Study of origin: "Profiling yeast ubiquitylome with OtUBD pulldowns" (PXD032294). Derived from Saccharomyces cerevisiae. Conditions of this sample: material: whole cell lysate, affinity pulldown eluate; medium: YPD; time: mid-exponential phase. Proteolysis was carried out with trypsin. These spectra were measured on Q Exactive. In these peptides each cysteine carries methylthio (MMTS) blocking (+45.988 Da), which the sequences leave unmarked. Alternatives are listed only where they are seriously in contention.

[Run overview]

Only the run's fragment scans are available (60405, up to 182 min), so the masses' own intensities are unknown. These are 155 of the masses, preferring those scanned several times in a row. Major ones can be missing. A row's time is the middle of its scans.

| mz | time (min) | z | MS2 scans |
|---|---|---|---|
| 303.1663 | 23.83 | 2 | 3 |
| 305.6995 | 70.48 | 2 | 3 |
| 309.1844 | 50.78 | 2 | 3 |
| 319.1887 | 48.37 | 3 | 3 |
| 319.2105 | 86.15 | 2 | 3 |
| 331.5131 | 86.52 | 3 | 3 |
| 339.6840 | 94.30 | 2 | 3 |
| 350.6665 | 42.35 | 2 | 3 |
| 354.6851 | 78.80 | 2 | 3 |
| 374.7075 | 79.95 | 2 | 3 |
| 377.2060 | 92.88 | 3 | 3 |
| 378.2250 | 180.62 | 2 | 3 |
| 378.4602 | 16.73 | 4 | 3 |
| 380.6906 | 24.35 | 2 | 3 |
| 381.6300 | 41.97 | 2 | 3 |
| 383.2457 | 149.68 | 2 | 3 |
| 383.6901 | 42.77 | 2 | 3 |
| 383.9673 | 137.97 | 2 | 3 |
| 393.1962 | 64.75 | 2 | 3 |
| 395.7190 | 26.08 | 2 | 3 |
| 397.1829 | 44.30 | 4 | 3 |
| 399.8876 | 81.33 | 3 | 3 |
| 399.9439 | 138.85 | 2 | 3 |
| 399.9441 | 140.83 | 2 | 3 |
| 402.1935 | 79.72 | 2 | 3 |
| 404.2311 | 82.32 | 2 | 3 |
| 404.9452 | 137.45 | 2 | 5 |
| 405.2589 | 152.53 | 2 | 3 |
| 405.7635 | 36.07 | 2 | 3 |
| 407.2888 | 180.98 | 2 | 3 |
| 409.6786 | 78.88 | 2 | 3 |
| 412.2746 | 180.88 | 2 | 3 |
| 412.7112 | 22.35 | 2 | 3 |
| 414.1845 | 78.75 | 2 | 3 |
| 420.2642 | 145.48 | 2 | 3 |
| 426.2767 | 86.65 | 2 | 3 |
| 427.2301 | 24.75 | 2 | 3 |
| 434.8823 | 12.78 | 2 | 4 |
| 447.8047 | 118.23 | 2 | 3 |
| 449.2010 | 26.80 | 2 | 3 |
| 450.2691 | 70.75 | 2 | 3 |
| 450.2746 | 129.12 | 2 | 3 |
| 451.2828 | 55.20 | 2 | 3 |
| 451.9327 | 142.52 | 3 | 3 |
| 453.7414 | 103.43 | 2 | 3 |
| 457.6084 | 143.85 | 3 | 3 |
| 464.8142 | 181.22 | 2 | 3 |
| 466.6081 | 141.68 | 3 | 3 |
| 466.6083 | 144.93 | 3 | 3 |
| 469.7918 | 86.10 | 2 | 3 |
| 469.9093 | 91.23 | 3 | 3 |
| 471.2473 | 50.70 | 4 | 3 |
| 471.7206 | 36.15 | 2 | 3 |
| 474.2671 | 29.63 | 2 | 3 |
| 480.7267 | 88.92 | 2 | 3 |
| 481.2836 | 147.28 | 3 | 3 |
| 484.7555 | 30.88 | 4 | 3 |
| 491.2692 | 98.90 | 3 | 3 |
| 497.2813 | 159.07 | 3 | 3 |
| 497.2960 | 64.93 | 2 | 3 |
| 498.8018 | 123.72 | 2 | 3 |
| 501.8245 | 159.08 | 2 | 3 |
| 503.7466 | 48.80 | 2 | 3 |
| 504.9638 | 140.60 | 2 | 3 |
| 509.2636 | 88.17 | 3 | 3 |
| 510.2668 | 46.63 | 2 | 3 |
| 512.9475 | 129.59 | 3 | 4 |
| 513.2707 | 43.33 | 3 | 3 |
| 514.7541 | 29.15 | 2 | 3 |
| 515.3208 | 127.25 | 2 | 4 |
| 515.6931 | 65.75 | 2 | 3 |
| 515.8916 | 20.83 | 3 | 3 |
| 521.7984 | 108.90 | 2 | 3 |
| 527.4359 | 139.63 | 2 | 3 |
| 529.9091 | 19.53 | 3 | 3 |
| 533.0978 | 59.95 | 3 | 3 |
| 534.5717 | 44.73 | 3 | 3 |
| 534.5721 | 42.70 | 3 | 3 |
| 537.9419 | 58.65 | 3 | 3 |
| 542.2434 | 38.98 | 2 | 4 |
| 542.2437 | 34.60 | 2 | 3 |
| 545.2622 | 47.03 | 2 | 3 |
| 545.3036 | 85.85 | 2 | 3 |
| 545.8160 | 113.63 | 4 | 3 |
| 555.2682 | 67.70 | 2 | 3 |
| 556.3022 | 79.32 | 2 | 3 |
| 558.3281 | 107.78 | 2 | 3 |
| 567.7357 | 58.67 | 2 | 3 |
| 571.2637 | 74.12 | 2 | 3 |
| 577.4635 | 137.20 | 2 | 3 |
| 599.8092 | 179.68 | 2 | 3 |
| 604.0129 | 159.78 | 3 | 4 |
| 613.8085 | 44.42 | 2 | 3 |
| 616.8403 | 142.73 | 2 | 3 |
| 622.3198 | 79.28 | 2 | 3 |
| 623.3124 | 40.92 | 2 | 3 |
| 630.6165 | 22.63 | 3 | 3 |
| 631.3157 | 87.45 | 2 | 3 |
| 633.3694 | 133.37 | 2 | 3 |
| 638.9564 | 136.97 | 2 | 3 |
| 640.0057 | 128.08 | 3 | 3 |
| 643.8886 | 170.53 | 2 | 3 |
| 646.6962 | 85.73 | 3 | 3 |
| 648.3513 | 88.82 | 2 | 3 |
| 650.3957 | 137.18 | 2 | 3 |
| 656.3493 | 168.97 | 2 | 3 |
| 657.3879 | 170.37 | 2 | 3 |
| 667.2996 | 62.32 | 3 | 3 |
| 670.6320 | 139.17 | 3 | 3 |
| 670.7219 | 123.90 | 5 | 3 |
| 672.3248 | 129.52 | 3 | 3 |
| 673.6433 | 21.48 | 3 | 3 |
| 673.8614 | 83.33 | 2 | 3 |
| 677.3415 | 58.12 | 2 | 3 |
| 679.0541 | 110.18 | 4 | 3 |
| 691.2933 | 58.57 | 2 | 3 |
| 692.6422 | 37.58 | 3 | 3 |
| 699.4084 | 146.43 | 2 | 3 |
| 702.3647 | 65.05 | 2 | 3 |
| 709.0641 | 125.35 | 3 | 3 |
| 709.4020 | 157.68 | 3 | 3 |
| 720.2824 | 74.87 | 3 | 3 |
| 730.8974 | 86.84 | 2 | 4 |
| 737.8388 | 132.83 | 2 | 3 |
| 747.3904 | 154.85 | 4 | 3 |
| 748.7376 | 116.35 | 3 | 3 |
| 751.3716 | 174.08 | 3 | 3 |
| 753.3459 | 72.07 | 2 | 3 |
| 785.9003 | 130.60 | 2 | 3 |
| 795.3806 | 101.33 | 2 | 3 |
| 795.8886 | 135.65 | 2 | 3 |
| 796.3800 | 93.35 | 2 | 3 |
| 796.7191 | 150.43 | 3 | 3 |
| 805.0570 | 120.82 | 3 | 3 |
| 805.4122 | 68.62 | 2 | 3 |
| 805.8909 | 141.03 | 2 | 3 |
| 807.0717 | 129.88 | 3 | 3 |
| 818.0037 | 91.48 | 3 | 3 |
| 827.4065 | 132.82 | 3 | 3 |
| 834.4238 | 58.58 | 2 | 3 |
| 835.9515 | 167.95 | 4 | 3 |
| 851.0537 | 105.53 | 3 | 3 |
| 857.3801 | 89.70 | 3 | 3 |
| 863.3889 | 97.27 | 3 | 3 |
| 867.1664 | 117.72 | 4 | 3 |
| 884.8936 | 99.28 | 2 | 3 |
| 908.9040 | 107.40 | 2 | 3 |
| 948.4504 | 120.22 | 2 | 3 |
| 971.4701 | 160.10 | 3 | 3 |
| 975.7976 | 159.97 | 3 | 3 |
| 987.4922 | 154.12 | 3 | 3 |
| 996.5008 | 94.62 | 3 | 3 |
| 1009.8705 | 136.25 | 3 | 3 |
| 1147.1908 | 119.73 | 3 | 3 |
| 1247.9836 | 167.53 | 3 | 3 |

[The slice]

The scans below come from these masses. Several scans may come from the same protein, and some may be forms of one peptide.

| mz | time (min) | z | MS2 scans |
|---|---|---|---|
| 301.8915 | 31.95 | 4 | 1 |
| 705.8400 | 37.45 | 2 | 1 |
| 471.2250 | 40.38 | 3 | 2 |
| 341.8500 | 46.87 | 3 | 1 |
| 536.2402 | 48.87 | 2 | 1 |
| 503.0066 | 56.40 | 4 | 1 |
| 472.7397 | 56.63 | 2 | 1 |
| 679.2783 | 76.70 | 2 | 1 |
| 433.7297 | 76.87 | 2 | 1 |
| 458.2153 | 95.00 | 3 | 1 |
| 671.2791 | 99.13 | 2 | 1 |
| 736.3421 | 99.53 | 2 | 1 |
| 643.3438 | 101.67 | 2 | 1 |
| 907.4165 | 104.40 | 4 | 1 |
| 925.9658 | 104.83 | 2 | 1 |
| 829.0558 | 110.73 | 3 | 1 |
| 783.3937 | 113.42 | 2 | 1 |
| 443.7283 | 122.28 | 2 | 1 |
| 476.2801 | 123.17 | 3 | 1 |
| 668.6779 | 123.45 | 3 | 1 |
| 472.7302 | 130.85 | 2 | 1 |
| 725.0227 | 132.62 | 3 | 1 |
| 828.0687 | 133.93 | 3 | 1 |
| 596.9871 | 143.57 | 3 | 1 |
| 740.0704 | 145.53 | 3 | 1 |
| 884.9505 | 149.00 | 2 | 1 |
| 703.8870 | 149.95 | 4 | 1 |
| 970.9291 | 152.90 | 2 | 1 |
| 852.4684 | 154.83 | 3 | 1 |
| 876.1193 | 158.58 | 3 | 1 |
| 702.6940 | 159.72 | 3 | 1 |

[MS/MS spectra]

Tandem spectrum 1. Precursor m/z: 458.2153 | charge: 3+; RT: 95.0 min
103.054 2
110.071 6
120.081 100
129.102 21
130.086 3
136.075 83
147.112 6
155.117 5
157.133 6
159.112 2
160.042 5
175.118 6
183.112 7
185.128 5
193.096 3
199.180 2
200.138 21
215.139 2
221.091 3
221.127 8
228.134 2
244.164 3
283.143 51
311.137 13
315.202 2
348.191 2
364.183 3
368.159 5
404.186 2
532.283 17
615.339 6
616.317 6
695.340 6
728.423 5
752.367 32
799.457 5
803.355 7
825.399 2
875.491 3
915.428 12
Candidate: FYFYGYGGDRK
Est. probability: 99%
Marked peaks:
147.112	y1+
532.283	y5+
695.340	y6+
752.367	y7+
915.428	y8+
311.137	b2+
129.102	y1-H2O+
130.086	y1-NH3+
283.143	a2+
193.096	YG-CO internal
221.091	YG internal
368.159	FYG internal
120.081	imm(F)
136.075	imm(Y)

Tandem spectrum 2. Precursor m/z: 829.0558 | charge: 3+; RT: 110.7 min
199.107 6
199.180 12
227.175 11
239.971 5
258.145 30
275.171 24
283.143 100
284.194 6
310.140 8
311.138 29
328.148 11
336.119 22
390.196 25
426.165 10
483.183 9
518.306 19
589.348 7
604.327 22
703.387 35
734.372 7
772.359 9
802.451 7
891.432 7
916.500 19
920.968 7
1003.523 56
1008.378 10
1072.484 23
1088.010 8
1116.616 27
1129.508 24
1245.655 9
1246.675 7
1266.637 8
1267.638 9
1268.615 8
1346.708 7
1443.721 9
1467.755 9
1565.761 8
Candidate: FYDGYN(deam)GSISINGHNIQTIDQK
Est. probability: 85%
Marked peaks:
275.171	y2+
390.196	y3+
604.327	y5+
1267.638	y11+
1467.755	y13+
734.372	y13++
1088.010	y20++
311.138	b2+
426.165	b3+
483.183	b4+
258.145	y2-NH3+
283.143	a2+
336.119	YDG internal

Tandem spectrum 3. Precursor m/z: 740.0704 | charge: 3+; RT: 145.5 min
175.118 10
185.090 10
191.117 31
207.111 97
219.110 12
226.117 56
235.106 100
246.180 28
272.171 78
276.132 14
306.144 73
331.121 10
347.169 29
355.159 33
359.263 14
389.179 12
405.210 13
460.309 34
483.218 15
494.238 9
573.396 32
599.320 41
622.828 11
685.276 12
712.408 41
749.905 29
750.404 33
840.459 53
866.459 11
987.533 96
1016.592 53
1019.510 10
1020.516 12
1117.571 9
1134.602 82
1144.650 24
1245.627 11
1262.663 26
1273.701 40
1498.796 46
Candidate: AYAVTTLPQEQSDQILTLVK
Est. probability: 99%
Marked peaks:
246.180	y2+
359.263	y3+
460.309	y4+
573.396	y5+
1016.592	y9+
1144.650	y10+
1273.701	y11+
1498.796	y13+
749.905	y13++
235.106	b2+
306.144	b3+
405.210	b4+
207.111	a2+
226.117	PQ internal
331.121	QSD internal
355.159	PQE internal
483.218	PQEQ internal
685.276	PQEQSD internal
750.404	y13++ isotope

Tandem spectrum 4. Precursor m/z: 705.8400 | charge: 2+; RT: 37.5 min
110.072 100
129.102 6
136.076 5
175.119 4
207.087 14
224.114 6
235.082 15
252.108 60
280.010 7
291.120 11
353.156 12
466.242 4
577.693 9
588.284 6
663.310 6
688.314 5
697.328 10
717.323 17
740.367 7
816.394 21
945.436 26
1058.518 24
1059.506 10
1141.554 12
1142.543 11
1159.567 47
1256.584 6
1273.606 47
Candidate: HNTLEVENNNAR
Est. probability: 99%
Marked peaks:
175.119	y1+
588.284	y5+
717.323	y6+
816.394	y7+
945.436	y8+
1058.518	y9+
1159.567	y10+
1273.606	y11+
252.108	b2+
353.156	b3+
466.242	b4+
1141.554	y10-H2O+
1142.543	y10-NH3+
1256.584	y11-NH3+
235.082	b2-NH3+
224.114	a2+
697.328	prec-NH3++
110.072	imm(H)

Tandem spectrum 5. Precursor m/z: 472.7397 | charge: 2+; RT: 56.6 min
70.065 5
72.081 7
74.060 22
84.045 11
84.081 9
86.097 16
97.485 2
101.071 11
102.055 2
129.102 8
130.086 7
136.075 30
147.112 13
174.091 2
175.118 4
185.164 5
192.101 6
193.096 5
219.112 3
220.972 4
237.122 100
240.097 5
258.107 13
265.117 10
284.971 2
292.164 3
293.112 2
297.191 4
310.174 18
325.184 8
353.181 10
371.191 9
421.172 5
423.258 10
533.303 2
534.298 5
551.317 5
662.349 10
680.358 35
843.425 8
Candidate: TYEQLYK
Est. probability: 99%
Marked peaks:
147.112	y1+
310.174	y2+
423.258	y3+
551.317	y4+
680.358	y5+
843.425	y6+
265.117	b2+
129.102	y1-H2O+
130.086	y1-NH3+
292.164	y2-H2O+
533.303	y4-H2O+
662.349	y5-H2O+
74.060	a1+
237.122	a2+
240.097	EQ-H2O internal
258.107	EQ internal
293.112	YE internal
353.181	EQL-H2O internal
371.191	EQL internal
421.172	YEQ internal
84.045	imm(E-H2O)
84.081	imm(K-NH3)
86.097	imm(L/I)
101.071	imm(Q)
102.055	imm(E)
136.075	imm(Y)

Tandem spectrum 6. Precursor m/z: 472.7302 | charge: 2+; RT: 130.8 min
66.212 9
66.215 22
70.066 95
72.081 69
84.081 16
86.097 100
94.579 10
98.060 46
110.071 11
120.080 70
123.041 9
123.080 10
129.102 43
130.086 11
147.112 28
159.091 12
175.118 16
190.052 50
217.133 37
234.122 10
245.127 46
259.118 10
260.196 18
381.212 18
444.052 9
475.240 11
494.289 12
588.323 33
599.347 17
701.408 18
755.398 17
Candidate: (ac)-M(ox)NFLSFK
Est. probability: 98%
Marked peaks:
147.112	y1+
381.212	y3+
494.289	y4+
755.398	y6+
190.052	b1+
129.102	y1-H2O+
130.086	y1-NH3+
84.081	imm(K-NH3)
86.097	imm(L/I)
120.080	imm(F)

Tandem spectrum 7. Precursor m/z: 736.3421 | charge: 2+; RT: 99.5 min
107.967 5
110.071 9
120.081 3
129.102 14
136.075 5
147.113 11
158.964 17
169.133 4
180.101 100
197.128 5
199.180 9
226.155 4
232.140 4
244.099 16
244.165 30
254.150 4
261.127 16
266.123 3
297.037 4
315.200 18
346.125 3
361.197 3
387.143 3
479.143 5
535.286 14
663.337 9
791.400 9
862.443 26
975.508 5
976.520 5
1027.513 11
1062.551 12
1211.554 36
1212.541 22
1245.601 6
Candidate: LM(ox)CSLAQQGYAPK
Est. probability: 99%
Marked peaks:
147.113	y1+
244.165	y2+
315.200	y3+
535.286	y5+
663.337	y6+
791.400	y7+
862.443	y8+
975.508	y9+
1062.551	y10+
1211.554	y11+
261.127	b2+
129.102	y1-H2O+
226.155	y2-H2O+
197.128	b2-CH4SO+
346.125	b3-CH4SO+
479.143	b4-H2O+
297.037	M(ox)C internal
136.075	imm(Y)
976.520	y9+ isotope

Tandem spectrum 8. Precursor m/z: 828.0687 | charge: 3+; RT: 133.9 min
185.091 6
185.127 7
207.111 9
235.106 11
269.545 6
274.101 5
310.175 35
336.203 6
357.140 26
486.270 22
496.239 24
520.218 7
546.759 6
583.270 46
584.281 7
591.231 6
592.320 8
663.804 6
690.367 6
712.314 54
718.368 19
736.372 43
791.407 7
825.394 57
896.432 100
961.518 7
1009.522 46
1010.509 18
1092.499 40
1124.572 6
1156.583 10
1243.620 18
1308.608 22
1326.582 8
Candidate: VVHQQGSPSGDFSFLALESGEYK
Est. probability: 99%
Marked peaks:
310.175	y2+
496.239	y4+
583.270	y5+
712.314	y6+
825.394	y7+
896.432	y8+
1009.522	y9+
1156.583	y10+
1243.620	y11+
336.203	b3+
592.320	b5+
736.372	b7+
1092.499	b11+
546.759	b11++
1326.582	b13+
663.804	b13++
718.368	b7-H2O+
1308.608	b13-H2O+
185.091	SP internal
185.127	LA internal
207.111	FS-CO internal
235.106	FS internal
274.101	ESG internal
357.140	PSGD internal

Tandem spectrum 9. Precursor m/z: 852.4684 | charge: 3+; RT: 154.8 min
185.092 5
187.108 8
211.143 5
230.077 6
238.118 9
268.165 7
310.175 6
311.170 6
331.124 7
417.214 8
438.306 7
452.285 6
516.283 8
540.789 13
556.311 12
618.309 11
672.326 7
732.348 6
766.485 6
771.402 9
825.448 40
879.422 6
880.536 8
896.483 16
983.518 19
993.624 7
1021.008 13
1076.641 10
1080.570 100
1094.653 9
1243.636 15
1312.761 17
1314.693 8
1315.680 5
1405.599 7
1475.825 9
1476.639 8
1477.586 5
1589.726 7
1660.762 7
Candidate: KPIVSIQNLTFAYPSAPTAFVYK
Est. probability: 99%
Marked peaks:
310.175	y2+
556.311	y4+
825.448	y7+
896.483	y8+
983.518	y9+
1080.570	y10+
540.789	y10++
1243.636	y11+
438.306	b4+
766.485	b7+
1094.653	b10+
1312.761	b12+
1475.825	b13+
211.143	b4-NH3++
1076.641	b10-H2O+
185.092	PS internal
187.108	VS internal
417.214	PTAF internal
516.283	PTAFV internal

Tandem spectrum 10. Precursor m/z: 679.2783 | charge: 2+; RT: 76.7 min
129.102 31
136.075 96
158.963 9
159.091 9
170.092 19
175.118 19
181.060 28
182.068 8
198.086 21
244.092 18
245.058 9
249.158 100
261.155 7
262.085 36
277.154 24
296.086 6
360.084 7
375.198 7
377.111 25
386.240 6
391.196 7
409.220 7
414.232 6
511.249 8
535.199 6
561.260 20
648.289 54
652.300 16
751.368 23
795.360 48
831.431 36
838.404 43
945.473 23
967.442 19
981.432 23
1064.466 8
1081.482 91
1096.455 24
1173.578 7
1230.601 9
Candidate: NM(ox)DWFSGENNK
Est. probability: 99%
Marked peaks:
261.155	y2+
375.198	y3+
561.260	y5+
648.289	y6+
795.360	y7+
981.432	y8+
1096.455	y9+
262.085	b2+
377.111	b3+
129.102	y1-H2O+
198.086	b2-CH4SO+
245.058	b2-NH3+
360.084	b3-NH3+
159.091	imm(W)

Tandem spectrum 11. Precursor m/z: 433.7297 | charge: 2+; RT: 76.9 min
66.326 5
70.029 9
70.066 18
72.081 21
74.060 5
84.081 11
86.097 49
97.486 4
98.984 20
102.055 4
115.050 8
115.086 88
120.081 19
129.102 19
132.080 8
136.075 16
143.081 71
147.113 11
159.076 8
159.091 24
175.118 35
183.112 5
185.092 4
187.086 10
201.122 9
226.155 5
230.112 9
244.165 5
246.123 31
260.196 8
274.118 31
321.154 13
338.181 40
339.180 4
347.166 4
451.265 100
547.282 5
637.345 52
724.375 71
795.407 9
Candidate: AASWIYR
Est. probability: 99%
Marked peaks:
175.118	y1+
338.181	y2+
451.265	y3+
637.345	y4+
724.375	y5+
795.407	y6+
143.081	b2+
230.112	b3+
321.154	y2-NH3+
115.086	a2+
159.076	AS internal
246.123	SW-CO internal
274.118	SW internal
86.097	imm(L/I)
136.075	imm(Y)
159.091	imm(W)

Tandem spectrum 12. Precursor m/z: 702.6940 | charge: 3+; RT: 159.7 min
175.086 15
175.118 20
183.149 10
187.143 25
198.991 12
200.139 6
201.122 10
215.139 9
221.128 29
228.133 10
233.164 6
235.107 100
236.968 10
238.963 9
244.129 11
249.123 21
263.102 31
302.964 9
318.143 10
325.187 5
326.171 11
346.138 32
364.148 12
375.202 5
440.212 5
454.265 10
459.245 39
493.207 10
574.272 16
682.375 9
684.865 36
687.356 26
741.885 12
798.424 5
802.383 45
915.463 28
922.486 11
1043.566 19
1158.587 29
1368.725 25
Candidate: DFTFLNPLDKIDLDFHR
Est. probability: 99%
Marked peaks:
175.118	y1+
459.245	y3+
574.272	y4+
687.356	y5+
802.383	y6+
915.463	y7+
1043.566	y8+
1158.587	y9+
1368.725	y11+
684.865	y11++
741.885	y12++
798.424	y13++
922.486	y15++
263.102	b2+
364.148	b3+
346.138	b3-H2O+
493.207	b4-H2O+
235.107	a2+
200.139	LN-CO internal
221.128	FT-CO internal
228.133	LN internal
244.129	DK internal
249.123	FT internal
325.187	LNP internal
326.171	PLD internal
375.202	FLN internal
440.212	NPLD internal
454.265	PLDK internal
682.375	PLDKID internal

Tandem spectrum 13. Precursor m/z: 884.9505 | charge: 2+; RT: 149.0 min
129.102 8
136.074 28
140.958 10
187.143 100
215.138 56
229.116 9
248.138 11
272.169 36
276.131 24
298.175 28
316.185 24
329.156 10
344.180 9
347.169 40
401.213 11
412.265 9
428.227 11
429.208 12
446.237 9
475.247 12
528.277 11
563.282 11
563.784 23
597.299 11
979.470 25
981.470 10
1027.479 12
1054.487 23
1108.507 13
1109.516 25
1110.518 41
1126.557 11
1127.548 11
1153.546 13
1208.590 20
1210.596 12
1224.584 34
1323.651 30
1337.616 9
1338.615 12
Candidate: QFAVVAVEQAETYWK
Est. probability: 99%
Marked peaks:
597.299	y4+
1054.487	y8+
1153.546	y9+
1224.584	y10+
1323.651	y11+
276.131	b2+
347.169	b3+
446.237	b4+
129.102	y1-H2O+
329.156	b3-H2O+
428.227	b4-H2O+
429.208	b4-NH3+
528.277	b5-NH3+
248.138	a2+
136.074	imm(Y)

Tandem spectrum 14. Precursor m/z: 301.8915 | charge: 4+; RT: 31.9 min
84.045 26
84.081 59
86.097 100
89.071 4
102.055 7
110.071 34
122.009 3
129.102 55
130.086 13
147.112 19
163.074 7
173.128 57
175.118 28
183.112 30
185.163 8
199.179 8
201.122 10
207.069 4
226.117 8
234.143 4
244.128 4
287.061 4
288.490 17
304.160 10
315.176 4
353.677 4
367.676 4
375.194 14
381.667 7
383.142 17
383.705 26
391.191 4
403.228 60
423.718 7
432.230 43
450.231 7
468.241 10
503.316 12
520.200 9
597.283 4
Candidate: AQDKLEHCSK
Est. probability: 99%
Marked peaks:
147.112	y1+
234.143	y2+
383.142	y3+
520.200	y4+
381.667	y6++
129.102	y1-H2O+
130.086	y1-NH3+
84.045	imm(E-H2O)
84.081	imm(K-NH3)
86.097	imm(L/I)
102.055	imm(E)
110.071	imm(H)

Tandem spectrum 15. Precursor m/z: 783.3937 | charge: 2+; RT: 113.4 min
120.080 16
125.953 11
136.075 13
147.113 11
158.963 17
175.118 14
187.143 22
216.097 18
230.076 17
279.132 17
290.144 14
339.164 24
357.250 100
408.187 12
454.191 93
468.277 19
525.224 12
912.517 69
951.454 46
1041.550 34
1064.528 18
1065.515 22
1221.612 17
Candidate: (pyro)-QLNDAEGDAALQPLK
Est. probability: 90%
Marked peaks:
147.113	y1+
357.250	y3+
912.517	y9+
1041.550	y10+
339.164	b3+
454.191	b4+
525.224	b5+
468.277	y4-NH3+
230.076	ND internal

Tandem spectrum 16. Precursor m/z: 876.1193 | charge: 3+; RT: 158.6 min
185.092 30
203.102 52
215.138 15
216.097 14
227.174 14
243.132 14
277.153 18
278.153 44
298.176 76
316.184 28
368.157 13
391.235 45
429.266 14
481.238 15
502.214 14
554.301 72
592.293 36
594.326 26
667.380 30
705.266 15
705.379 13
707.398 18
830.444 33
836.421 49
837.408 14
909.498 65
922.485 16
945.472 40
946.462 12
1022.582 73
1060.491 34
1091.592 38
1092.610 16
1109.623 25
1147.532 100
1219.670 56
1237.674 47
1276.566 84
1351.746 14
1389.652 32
Candidate: TTIILTHELSQIESDDYLYLMK
Est. probability: 99%
Marked peaks:
278.153	y2+
391.235	y3+
554.301	y4+
667.380	y5+
830.444	y6+
945.472	y7+
1060.491	y8+
1147.532	y9+
1276.566	y10+
1389.652	y11+
203.102	b2+
316.184	b3+
429.266	b4+
909.498	b8+
1022.582	b9+
1109.623	b10+
1237.674	b11+
185.092	b2-H2O+
298.176	b3-H2O+
1091.592	b10-H2O+
1219.670	b11-H2O+
215.138	TI internal
216.097	SQ internal
227.174	II internal
243.132	EL internal
277.153	YL internal
368.157	THE internal
481.238	LTHE internal

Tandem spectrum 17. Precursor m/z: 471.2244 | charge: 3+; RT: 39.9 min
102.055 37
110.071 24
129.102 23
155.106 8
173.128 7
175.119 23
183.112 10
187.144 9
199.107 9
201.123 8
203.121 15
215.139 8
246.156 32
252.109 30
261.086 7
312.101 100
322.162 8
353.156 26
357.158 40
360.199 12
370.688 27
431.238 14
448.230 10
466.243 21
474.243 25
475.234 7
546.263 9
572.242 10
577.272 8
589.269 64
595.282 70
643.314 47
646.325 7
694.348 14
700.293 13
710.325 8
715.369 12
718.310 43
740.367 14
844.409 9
Relative to scan 4, the neutral mass is about 0.99 Da heavier. Recurring here: scan 4's b2+, b3+, b4+ and y1+. Shifted by that mass: scan 4's y5+ to 589.269, y6+ to 718.310.
Candidate: HNTLEVEN(deam)NNAR
Est. probability: 85%
Other possibilities: HNTLEVENN(deam)NAR [10%]
Marked peaks for the first candidate:
175.119	y1+
246.156	y2+
360.199	y3+
474.243	y4+
589.269	y5+
718.310	y6+
252.109	b2+
353.156	b3+
466.243	b4+
595.282	b5+
694.348	b6+
572.242	y5-NH3+
700.293	y6-H2O+
448.230	b4-H2O+
577.272	b5-H2O+
187.144	TL-CO internal
215.139	TL internal
102.055	imm(E)
110.071	imm(H)

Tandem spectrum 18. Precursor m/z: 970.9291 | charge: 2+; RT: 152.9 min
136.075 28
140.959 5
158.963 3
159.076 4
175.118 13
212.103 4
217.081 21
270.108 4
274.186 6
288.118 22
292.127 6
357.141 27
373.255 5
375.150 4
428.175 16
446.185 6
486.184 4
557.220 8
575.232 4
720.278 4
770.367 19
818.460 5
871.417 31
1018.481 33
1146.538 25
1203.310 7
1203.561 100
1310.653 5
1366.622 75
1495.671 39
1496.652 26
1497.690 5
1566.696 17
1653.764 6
Candidate: TDASAEYGQFTTCFVVR
Est. probability: 99%
Marked peaks:
175.118	y1+
274.186	y2+
373.255	y3+
770.367	y6+
871.417	y7+
1018.481	y8+
1146.538	y9+
1203.561	y10+
1366.622	y11+
1495.671	y12+
1566.696	y13+
217.081	b2+
288.118	b3+
375.150	b4+
446.185	b5+
575.232	b6+
270.108	b3-H2O+
357.141	b4-H2O+
428.175	b5-H2O+
557.220	b6-H2O+
720.278	b7-H2O+
159.076	AS internal
136.075	imm(Y)

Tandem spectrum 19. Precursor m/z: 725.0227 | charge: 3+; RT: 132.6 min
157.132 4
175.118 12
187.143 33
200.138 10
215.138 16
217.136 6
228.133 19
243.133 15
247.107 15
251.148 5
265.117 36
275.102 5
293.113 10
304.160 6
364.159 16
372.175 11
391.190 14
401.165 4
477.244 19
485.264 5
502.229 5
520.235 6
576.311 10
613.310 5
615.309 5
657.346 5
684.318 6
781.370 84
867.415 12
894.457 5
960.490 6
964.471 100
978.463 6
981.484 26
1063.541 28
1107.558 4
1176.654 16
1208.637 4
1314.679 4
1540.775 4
Candidate: IEELQYDSTLSLPSSEFSK
Est. probability: 90%
Marked peaks:
684.318	y6+
781.370	y7+
391.190	y7++
894.457	y8+
981.484	y9+
243.133	b2+
372.175	b3+
485.264	b4+
613.310	b5+
964.471	y9-NH3+
215.138	a2+
401.165	PSSE internal
520.235	LQYD internal

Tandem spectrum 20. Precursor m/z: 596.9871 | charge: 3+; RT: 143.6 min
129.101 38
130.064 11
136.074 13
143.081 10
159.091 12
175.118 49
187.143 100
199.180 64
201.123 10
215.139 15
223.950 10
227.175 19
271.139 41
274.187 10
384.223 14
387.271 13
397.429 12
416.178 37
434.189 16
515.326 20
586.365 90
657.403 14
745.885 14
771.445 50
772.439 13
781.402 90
Candidate: AAQLLTWSM(ox)NAAQLVR
Est. probability: 99%
Marked peaks:
175.118	y1+
274.187	y2+
387.271	y3+
515.326	y4+
586.365	y5+
657.403	y6+
771.445	y7+
143.081	b2+
271.139	b3+
384.223	b4+
187.143	LT-CO internal
199.180	LL-CO internal
215.139	LT internal
227.175	LL internal
159.091	imm(W)

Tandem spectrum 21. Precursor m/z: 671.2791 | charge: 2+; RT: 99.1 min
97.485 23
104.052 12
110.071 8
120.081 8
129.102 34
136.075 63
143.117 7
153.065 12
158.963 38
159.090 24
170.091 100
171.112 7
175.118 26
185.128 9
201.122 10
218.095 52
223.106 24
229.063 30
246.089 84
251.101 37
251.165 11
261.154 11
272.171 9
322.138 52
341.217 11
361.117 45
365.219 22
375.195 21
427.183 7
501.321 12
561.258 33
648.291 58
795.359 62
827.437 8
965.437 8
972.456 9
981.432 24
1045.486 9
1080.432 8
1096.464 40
Relative to scan 10, the neutral mass is about 16.00 Da lighter. Recurring here: that scan's y2+, y3+, y5+, y6+, y7+, y8+ and y9+. Shifted by that mass: scan 10's b2+ to 246.089, b3+ to 361.117.
Candidate: NMDWFSGENNK
Est. probability: 99%
Marked peaks:
261.154	y2+
375.195	y3+
561.258	y5+
648.291	y6+
795.359	y7+
981.432	y8+
1096.464	y9+
246.089	b2+
361.117	b3+
129.102	y1-H2O+
229.063	b2-NH3+
218.095	a2+
104.052	imm(M)
120.081	imm(F)
159.090	imm(W)

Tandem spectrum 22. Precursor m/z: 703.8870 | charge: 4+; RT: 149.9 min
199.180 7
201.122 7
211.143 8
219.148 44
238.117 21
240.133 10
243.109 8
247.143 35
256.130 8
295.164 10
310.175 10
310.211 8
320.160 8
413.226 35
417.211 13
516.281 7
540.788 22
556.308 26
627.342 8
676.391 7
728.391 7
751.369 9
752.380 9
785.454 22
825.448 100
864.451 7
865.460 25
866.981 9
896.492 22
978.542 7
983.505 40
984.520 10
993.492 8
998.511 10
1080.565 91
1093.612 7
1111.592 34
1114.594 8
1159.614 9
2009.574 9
Compared with scan 9, this peptide measures about 257.14 Da heavier. Recurring here: that scan's y2+, y4+, y7+, y8+, y9+, y10+ and y10++.
Candidate: EKKPIVSIQNLTFAYPSAPTAFVYK
Est. probability: 90%
Marked peaks:
310.175	y2+
556.308	y4+
627.342	y5+
728.391	y6+
825.448	y7+
413.226	y7++
896.492	y8+
983.505	y9+
1080.565	y10+
540.788	y10++
676.391	b12++
785.454	b14++
866.981	b15++
1093.612	b20++
240.133	b2-H2O+
201.122	SI internal
211.143	PI internal
219.148	FV-CO internal
238.117	PSA-H2O internal
243.109	QN internal
247.143	FV internal
256.130	PSA internal
310.211	PIV internal
320.160	TFA internal
417.211	PTAF internal
516.281	PTAFV internal

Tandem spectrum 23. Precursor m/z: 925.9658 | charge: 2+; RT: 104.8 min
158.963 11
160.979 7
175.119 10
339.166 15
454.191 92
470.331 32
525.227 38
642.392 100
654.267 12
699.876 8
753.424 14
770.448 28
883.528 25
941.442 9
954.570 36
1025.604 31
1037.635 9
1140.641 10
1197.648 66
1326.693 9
Relative to scan 15, this peptide measures about 285.14 Da heavier. Shared peaks include scan 15's b3+, b4+ and b5+. Moved by the same mass: that scan's y3+ to 642.392 (y5+ here), y9+ to 1197.648 (y11+ here), y10+ to 1326.693 (y12+ here).
Candidate: (pyro)-QLNDAEGDAALQPLKER
Est. probability: 99%
Marked peaks:
175.119	y1+
642.392	y5+
770.448	y6+
883.528	y7+
954.570	y8+
1025.604	y9+
1140.641	y10+
1197.648	y11+
1326.693	y12+
339.166	b3+
454.191	b4+
525.227	b5+
654.267	b6+
753.424	y6-NH3+

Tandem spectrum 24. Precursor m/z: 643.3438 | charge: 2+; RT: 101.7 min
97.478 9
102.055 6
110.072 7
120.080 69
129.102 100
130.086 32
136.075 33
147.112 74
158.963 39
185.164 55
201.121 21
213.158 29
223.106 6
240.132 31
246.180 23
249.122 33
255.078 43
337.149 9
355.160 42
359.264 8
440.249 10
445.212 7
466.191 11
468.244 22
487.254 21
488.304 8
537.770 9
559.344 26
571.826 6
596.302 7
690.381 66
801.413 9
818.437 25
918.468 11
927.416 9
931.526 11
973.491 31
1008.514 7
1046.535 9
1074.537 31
Candidate: (pyro)-QKDLQMAELVK
Est. probability: 99%
Marked peaks:
147.112	y1+
246.180	y2+
359.264	y3+
488.304	y4+
559.344	y5+
690.381	y6+
818.437	y7+
931.526	y8+
1046.535	y9+
240.132	b2+
355.160	b3+
468.244	b4+
596.302	b5+
927.416	b8+
129.102	y1-H2O+
130.086	y1-NH3+
801.413	y7-NH3+
223.106	b2-NH3+
337.149	b3-H2O+
440.249	a4+
185.164	LV-CO internal
213.158	LV internal
445.212	MAEL internal
102.055	imm(E)

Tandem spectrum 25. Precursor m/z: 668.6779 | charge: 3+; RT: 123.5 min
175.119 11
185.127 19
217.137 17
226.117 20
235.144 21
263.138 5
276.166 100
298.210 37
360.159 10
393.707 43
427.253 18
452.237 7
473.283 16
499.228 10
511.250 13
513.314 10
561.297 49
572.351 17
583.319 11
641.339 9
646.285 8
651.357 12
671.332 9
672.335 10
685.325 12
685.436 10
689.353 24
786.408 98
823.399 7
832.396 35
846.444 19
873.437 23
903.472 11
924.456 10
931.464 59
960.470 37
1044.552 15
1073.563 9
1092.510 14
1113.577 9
Candidate: YVGIHDFVISSPQGLDTR
Est. probability: 99%
Marked peaks:
175.119	y1+
276.166	y2+
561.297	y5+
689.353	y6+
786.408	y7+
393.707	y7++
873.437	y8+
960.470	y9+
1073.563	y10+
263.138	b2+
685.325	b6+
832.396	b7+
931.464	b8+
1044.552	b9+
672.335	y6-NH3+
1113.577	b10-H2O+
235.144	a2+
903.472	a8+
226.117	PQ internal
499.228	HDFV internal
511.250	PQGLD internal

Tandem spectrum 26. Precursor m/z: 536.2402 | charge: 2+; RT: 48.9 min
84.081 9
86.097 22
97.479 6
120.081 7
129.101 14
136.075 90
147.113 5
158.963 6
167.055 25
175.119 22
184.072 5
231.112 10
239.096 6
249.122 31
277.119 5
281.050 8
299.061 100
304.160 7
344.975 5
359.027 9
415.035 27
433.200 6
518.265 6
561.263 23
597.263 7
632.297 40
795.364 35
Candidate: EFYAQEER
Est. probability: 99%
Marked peaks:
175.119	y1+
304.160	y2+
433.200	y3+
561.263	y4+
632.297	y5+
795.364	y6+
277.119	b2+
249.122	a2+
120.081	imm(F)
136.075	imm(Y)

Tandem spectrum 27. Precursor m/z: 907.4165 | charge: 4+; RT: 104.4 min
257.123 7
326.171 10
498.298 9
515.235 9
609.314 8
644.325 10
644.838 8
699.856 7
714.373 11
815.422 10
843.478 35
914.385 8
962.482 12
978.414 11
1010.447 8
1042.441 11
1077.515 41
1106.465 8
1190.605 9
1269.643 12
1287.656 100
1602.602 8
Candidate: SLGNHVM(ox)GMIEDDHSTSQQQQPLDFTSEHTLK
Est. probability: 45%
Other possibilities: SLGNHVMGM(ox)IEDDHSTSQQQQPLDFTSEHTLK [40%]
Marked peaks for the first candidate:
498.298	y4+
714.373	y6+
815.422	y7+
962.482	y8+
1077.515	y9+
1190.605	y10+
1287.656	y11+
644.325	y11++
914.385	b17++
978.414	b18++
1042.441	b19++
1106.465	b20++
1269.643	y11-H2O+
699.856	y12-NH3++
257.123	QQ internal
326.171	PLD internal

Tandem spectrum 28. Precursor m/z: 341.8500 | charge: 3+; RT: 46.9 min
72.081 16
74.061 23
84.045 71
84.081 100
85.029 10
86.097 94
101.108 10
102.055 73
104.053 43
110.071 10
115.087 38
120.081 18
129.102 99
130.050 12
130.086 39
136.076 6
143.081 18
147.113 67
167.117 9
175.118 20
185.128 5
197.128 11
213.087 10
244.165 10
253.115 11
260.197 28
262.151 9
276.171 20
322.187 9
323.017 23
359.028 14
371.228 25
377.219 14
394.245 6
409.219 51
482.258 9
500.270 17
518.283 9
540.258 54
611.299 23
Candidate: KFTEEELK
Est. probability: 99%
Marked peaks:
147.113	y1+
74.061	y1++
260.197	y2+
518.283	y4+
276.171	b2+
377.219	b3+
129.102	y1-H2O+
130.086	y1-NH3+
371.228	y3-H2O+
500.270	y4-H2O+
101.108	a1+
84.045	imm(E-H2O)
84.081	imm(K-NH3)
86.097	imm(L/I)
102.055	imm(E)
120.081	imm(F)

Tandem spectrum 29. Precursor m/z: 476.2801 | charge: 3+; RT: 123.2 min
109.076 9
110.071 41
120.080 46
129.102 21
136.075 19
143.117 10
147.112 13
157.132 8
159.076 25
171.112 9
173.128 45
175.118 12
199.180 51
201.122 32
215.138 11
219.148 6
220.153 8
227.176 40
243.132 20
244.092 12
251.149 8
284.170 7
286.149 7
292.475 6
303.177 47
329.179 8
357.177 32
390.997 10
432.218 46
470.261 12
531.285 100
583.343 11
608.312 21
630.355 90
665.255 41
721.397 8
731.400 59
Candidate: LLIENITVVEQR
Est. probability: 99%
Marked peaks:
175.118	y1+
303.177	y2+
432.218	y3+
531.285	y4+
630.355	y5+
731.400	y6+
227.176	b2+
583.343	b5+
286.149	y2-NH3+
199.180	a2+
173.128	TV-CO internal
201.122	TV internal
215.138	IT internal
243.132	IE internal
244.092	EN internal
329.179	NIT internal
357.177	IEN internal
470.261	LIEN internal

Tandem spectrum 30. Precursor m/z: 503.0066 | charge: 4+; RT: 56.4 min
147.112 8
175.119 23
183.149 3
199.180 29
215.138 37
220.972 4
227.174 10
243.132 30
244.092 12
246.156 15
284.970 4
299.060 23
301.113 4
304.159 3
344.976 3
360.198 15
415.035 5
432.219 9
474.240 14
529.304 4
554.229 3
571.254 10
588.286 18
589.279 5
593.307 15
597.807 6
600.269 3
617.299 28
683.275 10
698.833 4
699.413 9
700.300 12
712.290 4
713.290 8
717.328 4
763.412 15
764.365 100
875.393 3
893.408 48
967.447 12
Against scan 4, the neutral mass is about 598.33 Da heavier. Recurring here: that scan's y1+, y5+ and y6+.
Candidate: ILDEKHNTLEVENNNAR
Est. probability: 90%
Marked peaks:
175.119	y1+
246.156	y2+
360.198	y3+
474.240	y4+
588.286	y5+
717.328	y6+
227.174	b2+
571.254	y5-NH3+
700.300	y6-NH3+
199.180	a2+

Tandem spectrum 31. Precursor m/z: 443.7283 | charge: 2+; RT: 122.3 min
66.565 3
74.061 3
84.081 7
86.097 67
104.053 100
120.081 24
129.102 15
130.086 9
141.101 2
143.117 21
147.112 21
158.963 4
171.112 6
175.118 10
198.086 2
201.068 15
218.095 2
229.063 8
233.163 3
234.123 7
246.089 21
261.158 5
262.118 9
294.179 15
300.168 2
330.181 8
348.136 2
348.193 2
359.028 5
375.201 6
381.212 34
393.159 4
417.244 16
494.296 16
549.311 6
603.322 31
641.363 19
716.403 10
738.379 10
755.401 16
Relative to scan 6, this peptide measures about 58.00 Da lighter. Recurring here: scan 6's y1+, y3+, y4+ and y6+.
Candidate: MNFLSFK
Est. probability: 99%
Marked peaks:
147.112	y1+
294.179	y2+
381.212	y3+
494.296	y4+
641.363	y5+
755.401	y6+
246.089	b2+
393.159	b3+
129.102	y1-H2O+
130.086	y1-NH3+
738.379	y6-NH3+
229.063	b2-NH3+
218.095	a2+
233.163	FL-CO internal
234.123	NF-CO internal
261.158	FL internal
262.118	NF internal
330.181	FLS-H2O internal
348.193	FLS internal
375.201	NFL internal
84.081	imm(K-NH3)
86.097	imm(L/I)
104.053	imm(M)
120.081	imm(F)

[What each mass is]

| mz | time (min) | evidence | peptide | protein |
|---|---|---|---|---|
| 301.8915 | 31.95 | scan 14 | AQDKLEHCSK | SLA2 |
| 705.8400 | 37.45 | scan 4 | HNTLEVENNNAR | STE6 |
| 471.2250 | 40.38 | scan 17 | HNTLEVEN(deam)NNAR (site uncertain) | STE6 |
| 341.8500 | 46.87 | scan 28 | KFTEEELK | YPL225W |
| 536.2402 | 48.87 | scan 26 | EFYAQEER | SHR3 |
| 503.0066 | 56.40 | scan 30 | ILDEKHNTLEVENNNAR | STE6 |
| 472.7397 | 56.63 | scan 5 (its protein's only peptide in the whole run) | TYEQLYK | OST5 (rests on one peptide) |
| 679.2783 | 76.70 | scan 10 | NM(ox)DWFSGENNK | STE6 |
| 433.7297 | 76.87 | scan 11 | AASWIYR | STE6 |
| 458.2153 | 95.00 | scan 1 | FYFYGYGGDRK | ERP6 |
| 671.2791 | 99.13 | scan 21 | NMDWFSGENNK | STE6 |
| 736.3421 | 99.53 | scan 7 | LM(ox)CSLAQQGYAPK | BAP3 |
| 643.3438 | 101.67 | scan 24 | (pyro)-QKDLQMAELVK | SLA2 |
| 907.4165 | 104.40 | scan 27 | SLGNHVM(ox)GMIEDDHSTSQQQQPLDFTSEHTLK (site uncertain) | SLA2 |
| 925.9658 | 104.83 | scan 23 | (pyro)-QLNDAEGDAALQPLKER | SLA2 |
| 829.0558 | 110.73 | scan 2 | FYDGYN(deam)GSISINGHNIQTIDQK | STE6 |
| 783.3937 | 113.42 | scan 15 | (pyro)-QLNDAEGDAALQPLK | SLA2 |
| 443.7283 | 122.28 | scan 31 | MNFLSFK | STE6 |
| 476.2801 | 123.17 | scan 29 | LLIENITVVEQR | STE6 |
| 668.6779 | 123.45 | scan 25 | YVGIHDFVISSPQGLDTR | STE6 |
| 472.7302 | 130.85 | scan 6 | (ac)-M(ox)NFLSFK | STE6 |
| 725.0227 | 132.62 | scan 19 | IEELQYDSTLSLPSSEFSK | POL30 |
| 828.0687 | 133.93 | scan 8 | VVHQQGSPSGDFSFLALESGEYK | ERP6 |
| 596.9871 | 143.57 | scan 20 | AAQLLTWSM(ox)NAAQLVR | STE6 |
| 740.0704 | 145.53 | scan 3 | AYAVTTLPQEQSDQILTLVK | SLA2 |
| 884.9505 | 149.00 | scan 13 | QFAVVAVEQAETYWK | YPL225W |
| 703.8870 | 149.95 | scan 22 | EKKPIVSIQNLTFAYPSAPTAFVYK | STE6 |
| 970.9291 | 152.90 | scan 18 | TDASAEYGQFTTCFVVR | YPL225W |
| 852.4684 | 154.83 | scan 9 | KPIVSIQNLTFAYPSAPTAFVYK | STE6 |
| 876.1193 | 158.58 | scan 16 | TTIILTHELSQIESDDYLYLMK | STE6 |
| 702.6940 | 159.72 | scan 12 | DFTFLNPLDKIDLDFHR | BAP3 |

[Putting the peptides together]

- Scans 1 and 8: 2 peptides of Protein ERP6 (ERP6, P53198). These scans cover residues 20-30 and 82-104 of its 216 residues.
- Scans 2, 4, 6, 9, 10, 11, 16, 17, 20, 21, 22, 25, 29, 30 and 31: 12 peptides of Alpha-factor-transporting ATPase (STE6, P12866). These scans cover residues 1-7, 212-227, 408-441, 556-577, 807-817, 1011-1034, 1047-1071 and 1167-1184 of its 1290 residues.
- Scans 3, 14, 15, 23, 24 and 27: 6 peptides of Protein SLA2 (SLA2, P33338). These scans cover residues 211-227, 525-535, 662-681, 882-891 and 899-930 of its 968 residues.
- Scans 7 and 12: 2 peptides of Valine amino-acid permease (BAP3, P41815). These scans cover residues 400-412 and 555-571 of its 604 residues.
- Scans 13, 18 and 28: 3 peptides of Protein PBDC1 homolog (YPL225W, Q08971). These scans cover residues 18-32, 70-77 and 107-123 of its 146 residues.